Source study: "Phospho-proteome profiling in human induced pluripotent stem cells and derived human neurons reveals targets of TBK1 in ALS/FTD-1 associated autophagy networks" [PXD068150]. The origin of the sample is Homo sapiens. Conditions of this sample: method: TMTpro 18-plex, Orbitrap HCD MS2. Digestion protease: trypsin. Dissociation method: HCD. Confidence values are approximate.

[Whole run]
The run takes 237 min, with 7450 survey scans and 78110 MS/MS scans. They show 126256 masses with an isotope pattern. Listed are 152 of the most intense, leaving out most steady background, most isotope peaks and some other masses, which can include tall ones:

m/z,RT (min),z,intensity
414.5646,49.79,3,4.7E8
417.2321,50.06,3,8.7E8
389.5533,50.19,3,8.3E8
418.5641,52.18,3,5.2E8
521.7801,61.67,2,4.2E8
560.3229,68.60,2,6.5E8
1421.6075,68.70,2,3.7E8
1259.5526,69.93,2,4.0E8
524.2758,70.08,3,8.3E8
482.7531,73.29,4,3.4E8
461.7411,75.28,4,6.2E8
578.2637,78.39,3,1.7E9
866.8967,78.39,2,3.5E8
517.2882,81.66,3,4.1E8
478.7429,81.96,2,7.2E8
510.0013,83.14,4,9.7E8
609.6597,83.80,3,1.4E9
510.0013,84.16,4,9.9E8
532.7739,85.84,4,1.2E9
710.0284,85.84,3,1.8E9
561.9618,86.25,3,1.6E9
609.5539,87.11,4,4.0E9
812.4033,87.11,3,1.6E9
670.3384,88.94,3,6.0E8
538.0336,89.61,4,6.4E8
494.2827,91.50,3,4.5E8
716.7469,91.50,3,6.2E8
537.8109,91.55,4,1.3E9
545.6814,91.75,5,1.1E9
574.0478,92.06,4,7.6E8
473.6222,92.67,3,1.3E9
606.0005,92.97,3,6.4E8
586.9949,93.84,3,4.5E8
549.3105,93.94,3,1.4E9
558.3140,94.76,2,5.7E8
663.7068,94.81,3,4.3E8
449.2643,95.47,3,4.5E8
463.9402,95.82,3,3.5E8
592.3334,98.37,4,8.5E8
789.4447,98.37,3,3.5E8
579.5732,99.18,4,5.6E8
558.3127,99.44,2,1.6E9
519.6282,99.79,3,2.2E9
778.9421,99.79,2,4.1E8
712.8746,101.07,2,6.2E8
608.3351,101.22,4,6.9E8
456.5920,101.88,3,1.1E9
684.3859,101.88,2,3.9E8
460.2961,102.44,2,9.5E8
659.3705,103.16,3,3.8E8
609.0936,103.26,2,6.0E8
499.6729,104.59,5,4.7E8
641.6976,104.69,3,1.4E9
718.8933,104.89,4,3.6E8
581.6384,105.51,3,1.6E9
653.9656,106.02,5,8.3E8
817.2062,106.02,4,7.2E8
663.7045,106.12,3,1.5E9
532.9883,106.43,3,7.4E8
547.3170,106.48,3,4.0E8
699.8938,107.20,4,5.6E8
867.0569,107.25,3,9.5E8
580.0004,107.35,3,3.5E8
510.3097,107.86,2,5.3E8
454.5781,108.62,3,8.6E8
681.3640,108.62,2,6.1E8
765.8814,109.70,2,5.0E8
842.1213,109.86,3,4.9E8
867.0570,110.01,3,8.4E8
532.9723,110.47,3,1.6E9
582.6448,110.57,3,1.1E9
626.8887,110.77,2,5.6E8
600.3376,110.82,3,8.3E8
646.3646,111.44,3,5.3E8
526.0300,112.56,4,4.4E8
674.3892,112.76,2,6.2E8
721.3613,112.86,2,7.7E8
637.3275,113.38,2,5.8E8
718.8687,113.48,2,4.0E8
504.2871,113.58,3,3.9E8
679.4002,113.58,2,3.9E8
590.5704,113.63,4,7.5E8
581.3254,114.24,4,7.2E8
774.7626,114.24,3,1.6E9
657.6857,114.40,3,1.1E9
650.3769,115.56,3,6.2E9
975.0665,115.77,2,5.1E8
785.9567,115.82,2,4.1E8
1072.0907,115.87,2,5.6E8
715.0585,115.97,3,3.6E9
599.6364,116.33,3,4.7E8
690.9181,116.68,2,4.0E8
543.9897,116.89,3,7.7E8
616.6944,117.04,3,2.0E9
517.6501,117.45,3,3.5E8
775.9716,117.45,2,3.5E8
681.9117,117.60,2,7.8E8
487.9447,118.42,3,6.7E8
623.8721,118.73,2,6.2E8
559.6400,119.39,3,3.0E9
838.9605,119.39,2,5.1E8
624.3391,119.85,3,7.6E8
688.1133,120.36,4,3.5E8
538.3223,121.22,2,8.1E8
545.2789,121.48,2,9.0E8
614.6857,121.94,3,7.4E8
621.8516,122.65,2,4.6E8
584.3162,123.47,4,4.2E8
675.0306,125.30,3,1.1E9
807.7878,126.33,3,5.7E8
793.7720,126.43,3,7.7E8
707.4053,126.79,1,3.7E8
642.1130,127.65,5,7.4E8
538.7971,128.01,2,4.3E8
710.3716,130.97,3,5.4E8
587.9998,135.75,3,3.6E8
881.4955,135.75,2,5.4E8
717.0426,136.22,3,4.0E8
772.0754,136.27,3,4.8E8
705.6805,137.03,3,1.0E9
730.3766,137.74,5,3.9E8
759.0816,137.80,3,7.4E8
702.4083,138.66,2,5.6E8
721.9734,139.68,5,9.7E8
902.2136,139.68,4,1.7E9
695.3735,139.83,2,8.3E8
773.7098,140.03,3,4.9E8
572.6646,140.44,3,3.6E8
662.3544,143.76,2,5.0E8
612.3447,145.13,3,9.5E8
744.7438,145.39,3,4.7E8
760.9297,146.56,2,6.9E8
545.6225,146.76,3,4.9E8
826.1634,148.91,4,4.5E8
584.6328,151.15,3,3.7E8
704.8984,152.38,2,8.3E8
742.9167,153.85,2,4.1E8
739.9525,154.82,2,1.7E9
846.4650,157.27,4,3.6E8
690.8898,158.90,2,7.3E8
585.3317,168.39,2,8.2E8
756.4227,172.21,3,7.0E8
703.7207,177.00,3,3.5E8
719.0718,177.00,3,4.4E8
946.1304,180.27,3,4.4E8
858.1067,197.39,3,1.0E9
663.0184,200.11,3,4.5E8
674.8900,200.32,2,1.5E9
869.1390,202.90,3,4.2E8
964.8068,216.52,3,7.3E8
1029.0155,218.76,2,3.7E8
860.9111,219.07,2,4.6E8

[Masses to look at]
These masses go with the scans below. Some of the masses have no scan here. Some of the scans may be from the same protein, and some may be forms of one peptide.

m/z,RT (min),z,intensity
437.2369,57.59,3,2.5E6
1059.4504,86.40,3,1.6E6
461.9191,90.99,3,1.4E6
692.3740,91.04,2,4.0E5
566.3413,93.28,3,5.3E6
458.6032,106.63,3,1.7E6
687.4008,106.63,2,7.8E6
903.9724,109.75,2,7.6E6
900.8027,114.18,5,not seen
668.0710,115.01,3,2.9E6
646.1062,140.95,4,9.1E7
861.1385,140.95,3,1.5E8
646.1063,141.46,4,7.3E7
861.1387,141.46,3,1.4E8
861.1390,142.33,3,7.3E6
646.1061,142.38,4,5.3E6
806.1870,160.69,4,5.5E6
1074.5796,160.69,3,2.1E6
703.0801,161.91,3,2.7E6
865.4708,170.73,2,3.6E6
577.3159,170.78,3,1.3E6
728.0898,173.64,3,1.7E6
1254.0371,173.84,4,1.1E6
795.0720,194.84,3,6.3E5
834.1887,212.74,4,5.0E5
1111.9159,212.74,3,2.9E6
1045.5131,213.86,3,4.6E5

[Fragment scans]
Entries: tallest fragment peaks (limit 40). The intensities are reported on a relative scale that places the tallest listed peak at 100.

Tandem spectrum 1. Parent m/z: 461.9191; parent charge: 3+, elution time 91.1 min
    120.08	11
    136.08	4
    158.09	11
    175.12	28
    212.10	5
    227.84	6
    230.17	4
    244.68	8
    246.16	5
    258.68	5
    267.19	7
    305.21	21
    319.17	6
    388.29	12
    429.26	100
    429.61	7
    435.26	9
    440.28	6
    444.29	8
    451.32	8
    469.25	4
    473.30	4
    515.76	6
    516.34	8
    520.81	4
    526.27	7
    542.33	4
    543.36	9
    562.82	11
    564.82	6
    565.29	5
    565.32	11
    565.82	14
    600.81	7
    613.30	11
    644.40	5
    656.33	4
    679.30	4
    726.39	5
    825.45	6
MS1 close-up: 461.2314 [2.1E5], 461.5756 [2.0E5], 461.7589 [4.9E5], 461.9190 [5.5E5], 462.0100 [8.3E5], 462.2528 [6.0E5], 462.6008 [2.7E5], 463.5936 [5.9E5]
Hits:
1. (+304.21)-RVLSGPGS(+79.97)AR [good]
2. (+304.21)-RVLS(+79.97)GPGSAR [speculative]
The doubt is over which residue is modified.
Identified fragments (first sequence): y_1-NH3 (158.09); y_1 (175.12); internal GPG (212.10); y_2 (246.16); tag ion (305.21); prec-H3PO4+++ (429.26); y_5-H3PO4 (469.25); b_8-H3PO4++ (520.81); y_6-H3PO4 (526.27); b_2-NH3 (543.36); y_7-H3PO4 (613.30); y_8-H3PO4 (726.39); y_9-H3PO4 (825.45)

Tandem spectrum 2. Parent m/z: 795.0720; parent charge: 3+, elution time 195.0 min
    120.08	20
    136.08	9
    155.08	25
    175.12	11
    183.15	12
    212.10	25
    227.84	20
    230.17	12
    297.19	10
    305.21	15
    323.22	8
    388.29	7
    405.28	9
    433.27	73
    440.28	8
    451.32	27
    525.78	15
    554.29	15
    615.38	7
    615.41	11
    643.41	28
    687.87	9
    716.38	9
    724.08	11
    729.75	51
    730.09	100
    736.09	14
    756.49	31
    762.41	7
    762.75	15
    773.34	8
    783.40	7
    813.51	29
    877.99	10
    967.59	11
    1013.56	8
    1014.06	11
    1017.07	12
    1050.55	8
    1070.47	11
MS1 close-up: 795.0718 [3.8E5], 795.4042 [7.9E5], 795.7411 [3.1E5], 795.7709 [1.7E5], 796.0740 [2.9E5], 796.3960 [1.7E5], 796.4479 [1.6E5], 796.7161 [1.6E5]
Hits:
1. (+304.21)-QPLLGPGLGPGLGAS(+79.97)WRS(+79.97)R [good]
Identified fragments: y_1 (175.12); internal GPG (212.10); tag ion (305.21); a_1 (405.28); b_1 (433.27); a_3 (615.41); b_3 (643.41); b_4 (756.49); prec-H3PO4+++ (762.41); prec-H3PO4+++ iso1 (762.75); b_5 (813.51); b_7 (967.59)

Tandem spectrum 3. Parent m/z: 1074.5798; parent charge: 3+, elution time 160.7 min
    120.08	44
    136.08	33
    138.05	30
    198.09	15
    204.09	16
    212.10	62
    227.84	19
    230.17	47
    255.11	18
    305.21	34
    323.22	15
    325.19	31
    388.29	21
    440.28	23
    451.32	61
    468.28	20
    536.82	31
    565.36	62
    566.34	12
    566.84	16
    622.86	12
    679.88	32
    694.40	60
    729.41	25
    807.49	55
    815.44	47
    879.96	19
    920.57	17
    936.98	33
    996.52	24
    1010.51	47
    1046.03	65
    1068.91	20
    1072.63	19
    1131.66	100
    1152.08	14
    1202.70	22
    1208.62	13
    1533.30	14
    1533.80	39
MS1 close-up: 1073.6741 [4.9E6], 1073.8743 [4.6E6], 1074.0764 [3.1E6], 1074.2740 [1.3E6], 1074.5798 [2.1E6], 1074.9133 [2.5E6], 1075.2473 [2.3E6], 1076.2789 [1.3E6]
Hits:
1. (+304.21)-YGK(+304.21)DATNVGDEGGFAPNILENK(+304.21) [firm]
Identified fragments: immonium F (120.08); immonium Y (136.08); internal PN (212.10); tag ion (305.21); internal PNI (325.19); a_1 (440.28); y_1 (451.32); b_1 (468.28); b_4++ (536.82); y_2 (565.36); y_7++ (566.34); y_7++ iso1 (566.84); b_6++ (622.86); b_7++ (679.88); y_3 (694.40); b_8++ (729.41); y_4 (807.49); b_10++ (815.44); b_11++ (879.96); y_5 (920.57); b_13++ (936.98); b_14++ (1010.51); b_15++ (1046.03); prec-NH3+++ (1068.91); b_4 (1072.63); y_7 (1131.66); y_8 (1202.70)

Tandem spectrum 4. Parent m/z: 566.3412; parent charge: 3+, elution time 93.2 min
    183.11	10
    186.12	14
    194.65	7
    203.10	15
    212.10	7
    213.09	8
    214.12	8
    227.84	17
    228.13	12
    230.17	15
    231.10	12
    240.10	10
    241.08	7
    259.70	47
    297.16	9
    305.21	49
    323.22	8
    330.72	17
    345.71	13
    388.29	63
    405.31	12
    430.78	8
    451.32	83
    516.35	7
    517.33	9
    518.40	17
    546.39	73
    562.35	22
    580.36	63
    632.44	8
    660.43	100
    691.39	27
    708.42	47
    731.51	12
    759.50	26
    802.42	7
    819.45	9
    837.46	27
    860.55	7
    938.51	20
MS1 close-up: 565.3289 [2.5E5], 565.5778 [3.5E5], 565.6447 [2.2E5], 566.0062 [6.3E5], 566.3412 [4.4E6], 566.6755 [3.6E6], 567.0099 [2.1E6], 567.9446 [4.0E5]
Hits:
1. K(+304.21)LNVTEQEK(+304.21) [good]
Identified fragments: internal NV-CO (186.12); internal TE-CO (203.10); internal TE-H2O (213.09); internal NV (214.12); internal LN (228.13); internal TE (231.10); tag ion (305.21); b_3++ (330.72); y_3-H2O++ (345.71); a_1 (405.31); b_5++ (430.78); y_1 (451.32); a_2 (518.40); b_2 (546.39); y_2-H2O (562.35); y_2 (580.36); a_3 (632.44); b_3 (660.43); y_3-NH3 (691.39); y_3 (708.42); a_4 (731.51); b_4 (759.50); y_4-H2O (819.45); y_4 (837.46); b_5 (860.55); y_5 (938.51)

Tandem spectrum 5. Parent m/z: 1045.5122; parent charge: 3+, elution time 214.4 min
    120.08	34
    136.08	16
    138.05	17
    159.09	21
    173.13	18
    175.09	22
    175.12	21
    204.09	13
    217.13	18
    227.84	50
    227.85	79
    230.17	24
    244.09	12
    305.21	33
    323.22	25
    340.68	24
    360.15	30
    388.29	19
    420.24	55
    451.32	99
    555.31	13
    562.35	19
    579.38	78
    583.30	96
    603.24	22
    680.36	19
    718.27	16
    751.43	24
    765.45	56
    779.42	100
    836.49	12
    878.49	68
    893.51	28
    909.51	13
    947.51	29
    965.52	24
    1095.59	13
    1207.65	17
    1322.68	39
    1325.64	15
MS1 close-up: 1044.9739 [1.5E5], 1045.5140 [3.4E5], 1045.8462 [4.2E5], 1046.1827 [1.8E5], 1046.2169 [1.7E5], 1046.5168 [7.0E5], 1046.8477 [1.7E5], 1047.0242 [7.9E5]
Hits:
1. (+304.21)-DYPVVSIEDPFDQDDW(+15.99)GAWQK(+304.21) [fair]
Identified fragments: immonium F (120.08); immonium Y (136.08); immonium W (159.09); internal DQ (244.09); tag ion (305.21); internal DPF (360.15); b_1 (420.24); y_1 (451.32); a_2 (555.31); y_2-NH3 (562.35); y_2 (579.38); b_2 (583.30); internal PFDQD (603.24); b_3 (680.36); internal PFDQDD (718.27); a_4 (751.43); y_3 (765.45); b_4 (779.42); y_4 (836.49); b_5 (878.49); y_5 (893.51); b_6-H2O (947.51); b_6 (965.52); y_6 (1095.59); b_8 (1207.65); b_9 (1322.68); y_8 (1325.64)

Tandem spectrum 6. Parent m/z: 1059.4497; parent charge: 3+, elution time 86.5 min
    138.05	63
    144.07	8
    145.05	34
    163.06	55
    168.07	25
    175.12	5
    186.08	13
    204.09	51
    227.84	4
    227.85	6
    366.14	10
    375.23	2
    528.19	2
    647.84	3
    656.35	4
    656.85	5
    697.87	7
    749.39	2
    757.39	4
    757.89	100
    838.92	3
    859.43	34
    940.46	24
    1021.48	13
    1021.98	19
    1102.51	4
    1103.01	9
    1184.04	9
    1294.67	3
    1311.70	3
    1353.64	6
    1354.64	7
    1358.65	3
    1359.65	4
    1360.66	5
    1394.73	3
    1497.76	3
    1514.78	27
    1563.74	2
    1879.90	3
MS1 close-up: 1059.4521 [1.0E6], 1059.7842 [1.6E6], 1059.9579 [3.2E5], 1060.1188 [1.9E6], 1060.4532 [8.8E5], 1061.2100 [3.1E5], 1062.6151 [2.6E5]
Hits:
1. (+304.21)-SSC(+57.02)AN(+1864.63)ITVR [good]
Identified fragments: HexNAc fragment oxonium (138.05); HexNAc fragment oxonium (144.07); HexNAc-2H2O oxonium (168.07); y_1 (175.12); HexNAc-H2O oxonium (186.08); HexNAc oxonium (204.09); HexHexNAc oxonium (366.14); y_3 (375.23); Hex2HexNAc oxonium (528.19); Y0++ (656.35); Y0++ iso1 (656.85); Y1++ (757.89); Y2++ (859.43); Y3++ (940.46); b_7-NH3 (1021.48); Y5++ (1102.51); Y5++ iso1 (1103.01); Y0 (1311.70); Y1 (1514.78); Y3 (1879.90)

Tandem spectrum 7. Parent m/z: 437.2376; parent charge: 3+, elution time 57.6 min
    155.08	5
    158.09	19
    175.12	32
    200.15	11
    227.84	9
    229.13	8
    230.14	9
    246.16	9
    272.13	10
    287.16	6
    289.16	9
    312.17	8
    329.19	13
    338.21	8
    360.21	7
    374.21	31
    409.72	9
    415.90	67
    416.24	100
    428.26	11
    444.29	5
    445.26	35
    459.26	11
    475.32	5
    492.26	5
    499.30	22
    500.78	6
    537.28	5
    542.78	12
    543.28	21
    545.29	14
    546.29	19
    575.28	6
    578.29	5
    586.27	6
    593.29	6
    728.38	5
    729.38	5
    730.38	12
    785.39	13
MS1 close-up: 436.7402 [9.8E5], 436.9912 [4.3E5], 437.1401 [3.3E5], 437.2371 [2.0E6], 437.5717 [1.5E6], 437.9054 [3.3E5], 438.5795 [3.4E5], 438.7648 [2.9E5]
Hits:
1. (+304.21)-RGNDAVM(+15.99)AR [firm]
Identified fragments: y_1-NH3 (158.09); y_1 (175.12); y_2-NH3 (229.13); y_2 (246.16); y_3-CH4SO (329.19); b_4++ (374.21); b_5++ (409.72); prec-CH4SO+++ (415.90); prec-CH4SO+++ iso1 (416.24); y_4-CH4SO (428.26); b_6++ (459.26); y_4 (492.26); y_5-CH4SO (499.30); b_4-NH3 (730.38); y_8-CH4SO (785.39)

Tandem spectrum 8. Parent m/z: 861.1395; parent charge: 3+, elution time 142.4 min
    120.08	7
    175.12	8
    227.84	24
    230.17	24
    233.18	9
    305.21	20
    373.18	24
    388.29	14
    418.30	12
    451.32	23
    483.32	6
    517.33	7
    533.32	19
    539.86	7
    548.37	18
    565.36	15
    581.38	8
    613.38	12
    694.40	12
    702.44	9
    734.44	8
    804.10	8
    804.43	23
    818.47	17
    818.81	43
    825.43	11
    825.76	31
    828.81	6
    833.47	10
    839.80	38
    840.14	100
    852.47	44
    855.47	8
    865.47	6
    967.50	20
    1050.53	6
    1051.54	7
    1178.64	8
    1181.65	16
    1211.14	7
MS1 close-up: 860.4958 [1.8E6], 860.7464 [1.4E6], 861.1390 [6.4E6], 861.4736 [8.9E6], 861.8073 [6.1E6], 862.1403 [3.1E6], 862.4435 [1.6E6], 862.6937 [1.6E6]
Hits:
1. (+304.21)-IDK(+304.21)LM(+15.99)IEM(+15.99)DGTENK(+304.21) [firm]
Identified fragments: tag ion (305.21); b_1 (418.30); y_1 (451.32); b_3++ (483.32); b_2 (533.32); b_4++ (539.86); y_2 (565.36); b_5++ (613.38); y_3 (694.40); b_7++ (734.44); prec-CH4SO+++ (839.80); prec-CH4SO+++ iso1 (840.14); y_5 (852.47); prec-NH3+++ (855.47); b_9++ (865.47); y_6 (967.50); y_7-CH4SO (1050.53); y_7-CH4SO iso1 (1051.54)

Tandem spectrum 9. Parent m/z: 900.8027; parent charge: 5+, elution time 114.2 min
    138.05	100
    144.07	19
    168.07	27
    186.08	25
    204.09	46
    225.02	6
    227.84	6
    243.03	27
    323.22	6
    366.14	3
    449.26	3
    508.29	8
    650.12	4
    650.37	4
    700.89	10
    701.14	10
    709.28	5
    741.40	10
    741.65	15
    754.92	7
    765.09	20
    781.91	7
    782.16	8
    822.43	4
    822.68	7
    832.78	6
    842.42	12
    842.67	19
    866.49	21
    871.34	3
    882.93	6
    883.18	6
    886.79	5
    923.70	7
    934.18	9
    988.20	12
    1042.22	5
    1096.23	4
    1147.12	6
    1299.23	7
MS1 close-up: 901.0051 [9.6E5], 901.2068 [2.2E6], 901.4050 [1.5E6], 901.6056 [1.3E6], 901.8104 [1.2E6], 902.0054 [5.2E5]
Hits: none found

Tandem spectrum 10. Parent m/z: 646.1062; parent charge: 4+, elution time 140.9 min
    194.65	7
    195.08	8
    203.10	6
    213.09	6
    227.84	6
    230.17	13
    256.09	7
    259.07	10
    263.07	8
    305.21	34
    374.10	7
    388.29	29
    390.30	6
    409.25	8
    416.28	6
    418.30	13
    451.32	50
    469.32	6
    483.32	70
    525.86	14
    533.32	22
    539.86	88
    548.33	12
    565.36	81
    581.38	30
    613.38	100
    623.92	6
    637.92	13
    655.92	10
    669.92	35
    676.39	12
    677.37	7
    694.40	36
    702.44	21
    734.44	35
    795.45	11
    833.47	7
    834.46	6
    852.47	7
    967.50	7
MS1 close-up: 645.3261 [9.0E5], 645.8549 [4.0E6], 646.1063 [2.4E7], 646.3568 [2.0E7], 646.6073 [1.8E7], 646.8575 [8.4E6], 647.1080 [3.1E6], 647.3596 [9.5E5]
The same neutral mass as scan 8, at another charge, but 2 min earlier. Recurring here: scan 8's b_4++, b_5++, b_7++, y_1, y_2, y_3, y_5 and y_6.
Hits:
1. (+304.21)-IDK(+304.21)LM(+15.99)IEM(+15.99)DGTENK(+304.21) [firm]
Identified fragments: internal M(+15.99)D (263.07); tag ion (305.21); a_1 (390.30); b_1 (418.30); y_1 (451.32); b_3++ (483.32); b_2 (533.32); b_4++ (539.86); y_2-NH3 (548.33); y_2 (565.36); b_5++ (613.38); b_6++ (669.92); y_3-H2O (676.39); y_3-NH3 (677.37); y_3 (694.40); b_7++ (734.44); y_4 (795.45); y_5-H2O (834.46); y_5 (852.47); y_6 (967.50)

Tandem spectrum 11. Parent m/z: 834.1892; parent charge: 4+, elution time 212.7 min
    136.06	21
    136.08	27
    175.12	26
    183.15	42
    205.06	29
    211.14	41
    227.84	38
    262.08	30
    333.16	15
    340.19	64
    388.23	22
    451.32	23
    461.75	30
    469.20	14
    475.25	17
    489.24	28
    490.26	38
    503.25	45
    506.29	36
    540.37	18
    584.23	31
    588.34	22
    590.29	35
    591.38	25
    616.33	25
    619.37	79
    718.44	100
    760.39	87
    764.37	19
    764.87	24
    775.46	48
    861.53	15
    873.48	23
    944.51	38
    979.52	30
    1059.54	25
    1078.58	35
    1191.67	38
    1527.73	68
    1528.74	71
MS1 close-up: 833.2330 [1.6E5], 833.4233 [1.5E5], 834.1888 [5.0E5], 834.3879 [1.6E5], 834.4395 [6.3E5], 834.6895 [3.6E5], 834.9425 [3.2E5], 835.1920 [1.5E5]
Hits:
1. (+304.21)-SNLVGM(+15.99)GVIPLEYLPGENADALGLTGQER [firm]
Identified fragments: immonium Y (136.08); y_1 (175.12); internal IP-CO (183.15); internal GM(+15.99) (205.06); internal IP (211.14); internal GM(+15.99)G (262.08); internal PLE (340.19); internal PGENA (469.20); y_4 (489.24); internal PLEY (503.25); b_2 (506.29); internal PGENAD (584.23); y_5 (590.29); a_3 (591.38); internal PLEYL (616.33); b_3 (619.37); b_4 (718.44); y_7 (760.39); y_15++ (764.37); y_15++ iso1 (764.87); b_5 (775.46); y_8 (873.48); y_9 (944.51); b_7 (979.52); y_10 (1059.54); b_8 (1078.58); b_9 (1191.67); y_15 (1527.73); y_15 iso1 (1528.74)

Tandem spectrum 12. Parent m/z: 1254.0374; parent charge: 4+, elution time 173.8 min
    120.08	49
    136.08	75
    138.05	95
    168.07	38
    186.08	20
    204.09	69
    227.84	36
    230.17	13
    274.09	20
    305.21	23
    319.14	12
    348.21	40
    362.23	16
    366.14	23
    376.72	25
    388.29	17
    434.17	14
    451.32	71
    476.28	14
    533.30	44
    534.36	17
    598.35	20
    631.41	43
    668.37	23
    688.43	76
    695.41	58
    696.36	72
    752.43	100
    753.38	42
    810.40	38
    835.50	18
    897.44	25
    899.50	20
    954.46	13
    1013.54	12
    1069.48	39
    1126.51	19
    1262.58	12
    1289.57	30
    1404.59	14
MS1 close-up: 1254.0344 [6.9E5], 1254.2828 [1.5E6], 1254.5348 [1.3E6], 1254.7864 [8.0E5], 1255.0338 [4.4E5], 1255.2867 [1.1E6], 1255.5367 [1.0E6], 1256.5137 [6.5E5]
Hits: no peptide assigned

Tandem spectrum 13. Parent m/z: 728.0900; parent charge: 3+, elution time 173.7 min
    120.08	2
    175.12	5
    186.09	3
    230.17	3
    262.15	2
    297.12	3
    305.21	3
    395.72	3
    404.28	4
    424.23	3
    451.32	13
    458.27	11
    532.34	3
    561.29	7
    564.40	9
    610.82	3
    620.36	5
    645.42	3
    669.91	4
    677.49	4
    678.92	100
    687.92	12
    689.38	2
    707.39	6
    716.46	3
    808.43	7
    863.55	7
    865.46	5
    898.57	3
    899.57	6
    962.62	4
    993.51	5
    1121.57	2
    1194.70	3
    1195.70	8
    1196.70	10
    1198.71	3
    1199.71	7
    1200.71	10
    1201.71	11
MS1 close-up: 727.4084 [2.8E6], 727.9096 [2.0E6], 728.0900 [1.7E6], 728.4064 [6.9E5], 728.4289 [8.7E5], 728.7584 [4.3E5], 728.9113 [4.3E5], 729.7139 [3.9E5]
Hits:
1. (+304.21)-VTDSTGQQVVGELLK(+304.21) [firm]
Identified fragments: internal GQ (186.09); tag ion (305.21); b_1 (404.28); y_1 (451.32); y_2 (564.40); b_3 (620.36); y_3 (677.49); b_4-H2O (689.38); b_4 (707.39); b_5 (808.43); y_5 (863.55); b_6 (865.46); y_6 (962.62); b_7 (993.51); b_8 (1121.57)

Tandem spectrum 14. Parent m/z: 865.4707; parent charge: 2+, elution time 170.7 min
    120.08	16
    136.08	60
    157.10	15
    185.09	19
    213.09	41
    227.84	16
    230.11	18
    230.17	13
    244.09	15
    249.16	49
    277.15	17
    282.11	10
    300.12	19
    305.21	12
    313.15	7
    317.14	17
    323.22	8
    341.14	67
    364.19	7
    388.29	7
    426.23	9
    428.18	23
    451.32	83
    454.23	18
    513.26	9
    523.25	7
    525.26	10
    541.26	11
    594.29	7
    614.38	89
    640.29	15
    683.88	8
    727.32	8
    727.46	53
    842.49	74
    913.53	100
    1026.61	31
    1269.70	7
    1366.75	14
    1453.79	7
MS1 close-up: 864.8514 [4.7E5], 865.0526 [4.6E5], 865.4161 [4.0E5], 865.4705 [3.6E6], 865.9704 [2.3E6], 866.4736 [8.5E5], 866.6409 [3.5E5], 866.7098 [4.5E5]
Hits:
1. YISPDQLADLYK(+304.21) [firm]
Identified fragments: immonium Y (136.08); internal SP-CO (157.10); internal SP (185.09); internal PD (213.09); internal DQ (244.09); a_2 (249.16); b_2 (277.15); internal SPD-H2O (282.11); internal SPD (300.12); tag ion (305.21); internal PDQ (341.14); b_3 (364.19); internal SPDQ (428.18); y_1 (451.32); internal PDQL (454.23); internal PDQLA (525.26); y_2 (614.38); internal PDQLAD (640.29); y_9++ (683.88); y_3 (727.46); y_4 (842.49); y_5 (913.53); y_6 (1026.61); y_8 (1269.70); y_9 (1366.75); y_10 (1453.79)

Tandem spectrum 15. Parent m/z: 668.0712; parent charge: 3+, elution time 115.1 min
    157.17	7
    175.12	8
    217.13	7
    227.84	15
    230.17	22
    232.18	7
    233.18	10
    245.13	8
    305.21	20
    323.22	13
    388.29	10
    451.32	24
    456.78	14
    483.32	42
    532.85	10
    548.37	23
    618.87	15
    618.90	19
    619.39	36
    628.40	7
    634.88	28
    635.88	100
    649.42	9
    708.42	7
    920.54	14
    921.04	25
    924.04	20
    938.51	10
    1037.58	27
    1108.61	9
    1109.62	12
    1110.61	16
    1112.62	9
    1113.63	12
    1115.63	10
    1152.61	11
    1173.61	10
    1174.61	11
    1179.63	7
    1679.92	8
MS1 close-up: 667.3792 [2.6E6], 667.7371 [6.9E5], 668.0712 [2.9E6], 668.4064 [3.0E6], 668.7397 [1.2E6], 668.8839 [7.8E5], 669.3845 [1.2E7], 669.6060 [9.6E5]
Relative to scan 4, the neutral mass is about 305.19 Da heavier. Shared peaks include scan 4's y_1, y_3 and y_5. Moved by the same mass, divided by the ion's charge: scan 4's b_3++ to 483.32.
Hits:
1. (+304.21)-K(+304.21)LN(+0.98)VTEQEK(+304.21) [firm]
Identified fragments: tag ion (305.21); y_1 (451.32); b_3++ (483.32); b_4++ (532.85); y_3 (708.42); y_5 (938.51); y_6 (1037.58); y_7 (1152.61)

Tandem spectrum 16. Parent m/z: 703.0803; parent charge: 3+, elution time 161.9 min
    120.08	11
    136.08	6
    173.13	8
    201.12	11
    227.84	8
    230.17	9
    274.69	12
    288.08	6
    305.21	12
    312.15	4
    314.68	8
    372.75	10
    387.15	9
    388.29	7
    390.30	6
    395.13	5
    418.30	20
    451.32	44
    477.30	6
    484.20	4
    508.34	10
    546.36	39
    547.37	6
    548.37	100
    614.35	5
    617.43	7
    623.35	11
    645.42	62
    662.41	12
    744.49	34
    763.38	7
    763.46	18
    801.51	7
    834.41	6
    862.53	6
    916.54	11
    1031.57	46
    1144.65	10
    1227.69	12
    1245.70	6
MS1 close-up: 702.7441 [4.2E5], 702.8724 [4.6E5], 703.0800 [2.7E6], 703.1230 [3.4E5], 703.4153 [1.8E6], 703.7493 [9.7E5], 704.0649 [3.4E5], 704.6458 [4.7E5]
Hits:
1. (+304.21)-IQVVGDDLTVTNPK(+304.21) [firm]
Identified fragments: internal TV-CO (173.13); internal TV (201.12); y_2++ (274.69); internal GDD (288.08); tag ion (305.21); internal VGDD (387.15); a_1 (390.30); b_1 (418.30); y_1 (451.32); b_2 (546.36); y_2 (548.37); a_3 (617.43); b_3 (645.42); y_3 (662.41); b_4 (744.49); y_4 (763.46); b_5 (801.51); y_5 (862.53); b_6 (916.54); b_7 (1031.57); b_8 (1144.65); b_9-H2O (1227.69); b_9 (1245.70)

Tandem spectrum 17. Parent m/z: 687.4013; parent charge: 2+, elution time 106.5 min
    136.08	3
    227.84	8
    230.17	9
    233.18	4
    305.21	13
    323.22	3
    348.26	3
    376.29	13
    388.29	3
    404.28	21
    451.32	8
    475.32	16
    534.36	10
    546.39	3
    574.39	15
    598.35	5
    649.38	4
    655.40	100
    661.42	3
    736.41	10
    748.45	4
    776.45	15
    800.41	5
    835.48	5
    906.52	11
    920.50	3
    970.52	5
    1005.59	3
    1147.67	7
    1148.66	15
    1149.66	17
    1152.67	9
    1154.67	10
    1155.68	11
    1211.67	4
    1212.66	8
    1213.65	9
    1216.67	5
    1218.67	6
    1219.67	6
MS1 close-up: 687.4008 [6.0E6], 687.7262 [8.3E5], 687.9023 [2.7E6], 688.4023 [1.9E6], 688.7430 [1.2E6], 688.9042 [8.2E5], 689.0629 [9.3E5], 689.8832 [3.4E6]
Hits:
1. (+304.21)-VAVSDM(+15.99)K(+304.21) [firm]
Identified fragments: tag ion (305.21); a_1 (376.29); b_1 (404.28); y_1 (451.32); b_2 (475.32); y_2-CH4SO (534.36); a_3 (546.39); b_3 (574.39); y_2 (598.35); y_3-CH4SO (649.38); prec-CH4SO++ (655.40); b_4 (661.42); y_4-CH4SO (736.41); a_5 (748.45); b_5 (776.45); y_4 (800.41); y_5-CH4SO (835.48); y_6-CH4SO (906.52); y_6 (970.52)

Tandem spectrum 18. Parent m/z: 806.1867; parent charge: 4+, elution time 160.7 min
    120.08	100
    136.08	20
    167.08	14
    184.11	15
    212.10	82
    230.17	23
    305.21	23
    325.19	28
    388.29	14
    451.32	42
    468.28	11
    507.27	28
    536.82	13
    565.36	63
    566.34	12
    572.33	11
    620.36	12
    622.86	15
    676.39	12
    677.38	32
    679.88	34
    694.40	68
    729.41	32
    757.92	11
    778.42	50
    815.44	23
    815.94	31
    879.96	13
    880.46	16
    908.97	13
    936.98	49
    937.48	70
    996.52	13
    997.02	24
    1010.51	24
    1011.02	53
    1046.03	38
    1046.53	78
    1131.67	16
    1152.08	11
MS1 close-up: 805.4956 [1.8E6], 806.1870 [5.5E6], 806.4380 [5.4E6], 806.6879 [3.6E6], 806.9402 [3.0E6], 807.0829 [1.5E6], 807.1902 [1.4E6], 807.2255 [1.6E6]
The same neutral mass as scan 3, in a different charge state and at about the same time. Shared peaks include scan 3's b_13++, b_14++, b_15++, y_1, y_2, y_3, y_7 and y_7++.
Hits:
1. (+304.21)-YGK(+304.21)DATNVGDEGGFAPNILENK(+304.21) [firm]
Identified fragments: immonium F (120.08); immonium Y (136.08); internal PN-CO (184.11); internal PN (212.10); tag ion (305.21); internal PNI (325.19); y_1 (451.32); b_1 (468.28); b_4++ (536.82); y_2 (565.36); y_7++ (566.34); b_5++ (572.33); b_6++ (622.86); y_3-H2O (676.39); y_3-NH3 (677.38); b_7++ (679.88); y_3 (694.40); b_8++ (729.41); b_9++ (757.92); b_10++ (815.44); b_10++ iso1 (815.94); b_11++ (879.96); b_11++ iso1 (880.46); b_13++ (936.98); b_13++ iso1 (937.48); b_14++ (1010.51); b_14++ iso1 (1011.02); b_15++ (1046.03); b_15++ iso1 (1046.53); y_7 (1131.67)

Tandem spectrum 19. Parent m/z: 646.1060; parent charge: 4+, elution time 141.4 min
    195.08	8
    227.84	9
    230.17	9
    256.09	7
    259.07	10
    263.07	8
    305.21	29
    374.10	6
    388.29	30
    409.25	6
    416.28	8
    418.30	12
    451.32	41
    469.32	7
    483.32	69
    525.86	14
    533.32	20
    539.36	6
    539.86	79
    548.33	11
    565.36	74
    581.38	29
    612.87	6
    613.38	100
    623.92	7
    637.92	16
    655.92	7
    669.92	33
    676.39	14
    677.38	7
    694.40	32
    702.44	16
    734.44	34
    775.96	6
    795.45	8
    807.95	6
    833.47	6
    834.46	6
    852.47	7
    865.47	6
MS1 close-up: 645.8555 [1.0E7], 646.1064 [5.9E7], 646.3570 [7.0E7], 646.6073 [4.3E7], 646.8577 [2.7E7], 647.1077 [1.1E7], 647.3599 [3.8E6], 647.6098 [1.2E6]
The same precursor as scan 10. Shared peaks include scan 10's b_5++, b_6++, b_7++, y_1, y_2, y_3, y_4 and y_5.
Hits:
1. (+304.21)-IDK(+304.21)LM(+15.99)IEM(+15.99)DGTENK(+304.21) [firm]
Identified fragments: internal M(+15.99)D (263.07); tag ion (305.21); b_1 (418.30); y_1 (451.32); b_3++ (483.32); b_2 (533.32); b_4++ (539.86); y_2-NH3 (548.33); y_2 (565.36); b_5++ (613.38); b_6++ (669.92); y_3-H2O (676.39); y_3-NH3 (677.38); y_3 (694.40); b_7++ (734.44); y_4 (795.45); b_8++ (807.95); y_5-H2O (834.46); y_5 (852.47); b_9++ (865.47)

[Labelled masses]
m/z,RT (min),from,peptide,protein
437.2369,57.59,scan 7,(+304.21)-RGNDAVM(+15.99)AR,ACO1
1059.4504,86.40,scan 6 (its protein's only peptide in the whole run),(+304.21)-SSC(+57.02)AN(+1864.63)ITVR,ADGRV1 (rests on one peptide)
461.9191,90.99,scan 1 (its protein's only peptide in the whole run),(+304.21)-RVLSGPGS(+79.97)AR (site uncertain),CARD10 (rests on one peptide)
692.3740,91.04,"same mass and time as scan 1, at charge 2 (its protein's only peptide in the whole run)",(+304.21)-RVLSGPGS(+79.97)AR (site uncertain),CARD10 (rests on one peptide)
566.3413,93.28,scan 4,K(+304.21)LNVTEQEK(+304.21),ENO1
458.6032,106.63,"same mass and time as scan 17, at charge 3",(+304.21)-VAVSDM(+15.99)K(+304.21),ACO1
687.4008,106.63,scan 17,(+304.21)-VAVSDM(+15.99)K(+304.21),ACO1
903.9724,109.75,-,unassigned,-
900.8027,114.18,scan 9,unassigned,-
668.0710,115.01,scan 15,(+304.21)-K(+304.21)LN(+0.98)VTEQEK(+304.21),ENO1
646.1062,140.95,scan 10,(+304.21)-IDK(+304.21)LM(+15.99)IEM(+15.99)DGTENK(+304.21),ENO1
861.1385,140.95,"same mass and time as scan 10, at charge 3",(+304.21)-IDK(+304.21)LM(+15.99)IEM(+15.99)DGTENK(+304.21),ENO1
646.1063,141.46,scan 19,(+304.21)-IDK(+304.21)LM(+15.99)IEM(+15.99)DGTENK(+304.21),ENO1
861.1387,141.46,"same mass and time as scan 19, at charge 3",(+304.21)-IDK(+304.21)LM(+15.99)IEM(+15.99)DGTENK(+304.21),ENO1
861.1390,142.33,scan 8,(+304.21)-IDK(+304.21)LM(+15.99)IEM(+15.99)DGTENK(+304.21),ENO1
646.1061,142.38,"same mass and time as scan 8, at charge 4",(+304.21)-IDK(+304.21)LM(+15.99)IEM(+15.99)DGTENK(+304.21),ENO1
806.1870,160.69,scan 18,(+304.21)-YGK(+304.21)DATNVGDEGGFAPNILENK(+304.21),ENO1
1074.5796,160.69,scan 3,(+304.21)-YGK(+304.21)DATNVGDEGGFAPNILENK(+304.21),ENO1
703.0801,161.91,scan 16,(+304.21)-IQVVGDDLTVTNPK(+304.21),ENO1
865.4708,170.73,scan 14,YISPDQLADLYK(+304.21),ENO1
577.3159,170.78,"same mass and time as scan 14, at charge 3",YISPDQLADLYK(+304.21),ENO1
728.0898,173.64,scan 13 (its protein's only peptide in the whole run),(+304.21)-VTDSTGQQVVGELLK(+304.21),WDR35 (rests on one peptide)
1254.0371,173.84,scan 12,unassigned,-
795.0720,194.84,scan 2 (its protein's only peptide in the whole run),(+304.21)-QPLLGPGLGPGLGAS(+79.97)WRS(+79.97)R,SLC49A4 (rests on one peptide)
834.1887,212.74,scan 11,(+304.21)-SNLVGM(+15.99)GVIPLEYLPGENADALGLTGQER,ACO1
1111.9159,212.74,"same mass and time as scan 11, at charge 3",(+304.21)-SNLVGM(+15.99)GVIPLEYLPGENADALGLTGQER,ACO1
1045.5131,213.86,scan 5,(+304.21)-DYPVVSIEDPFDQDDW(+15.99)GAWQK(+304.21) (uncertain),"ENO1, if the peptide is right"

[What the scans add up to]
- Scans 3, 4, 8, 10, 14, 15, 16, 18 and 19: 5 peptides of Alpha-enolase (ENO1, P06733). These scans cover residues 81-103, 200-221, 270-281 and 313-326 of its 434 residues. Scan 5 may belong here too.
- Scans 7, 11 and 17: 3 peptides of Cytoplasmic aconitate hydratase (ACO1, P21399). These scans cover residues 380-386, 713-721 and 806-834 of its 889 residues.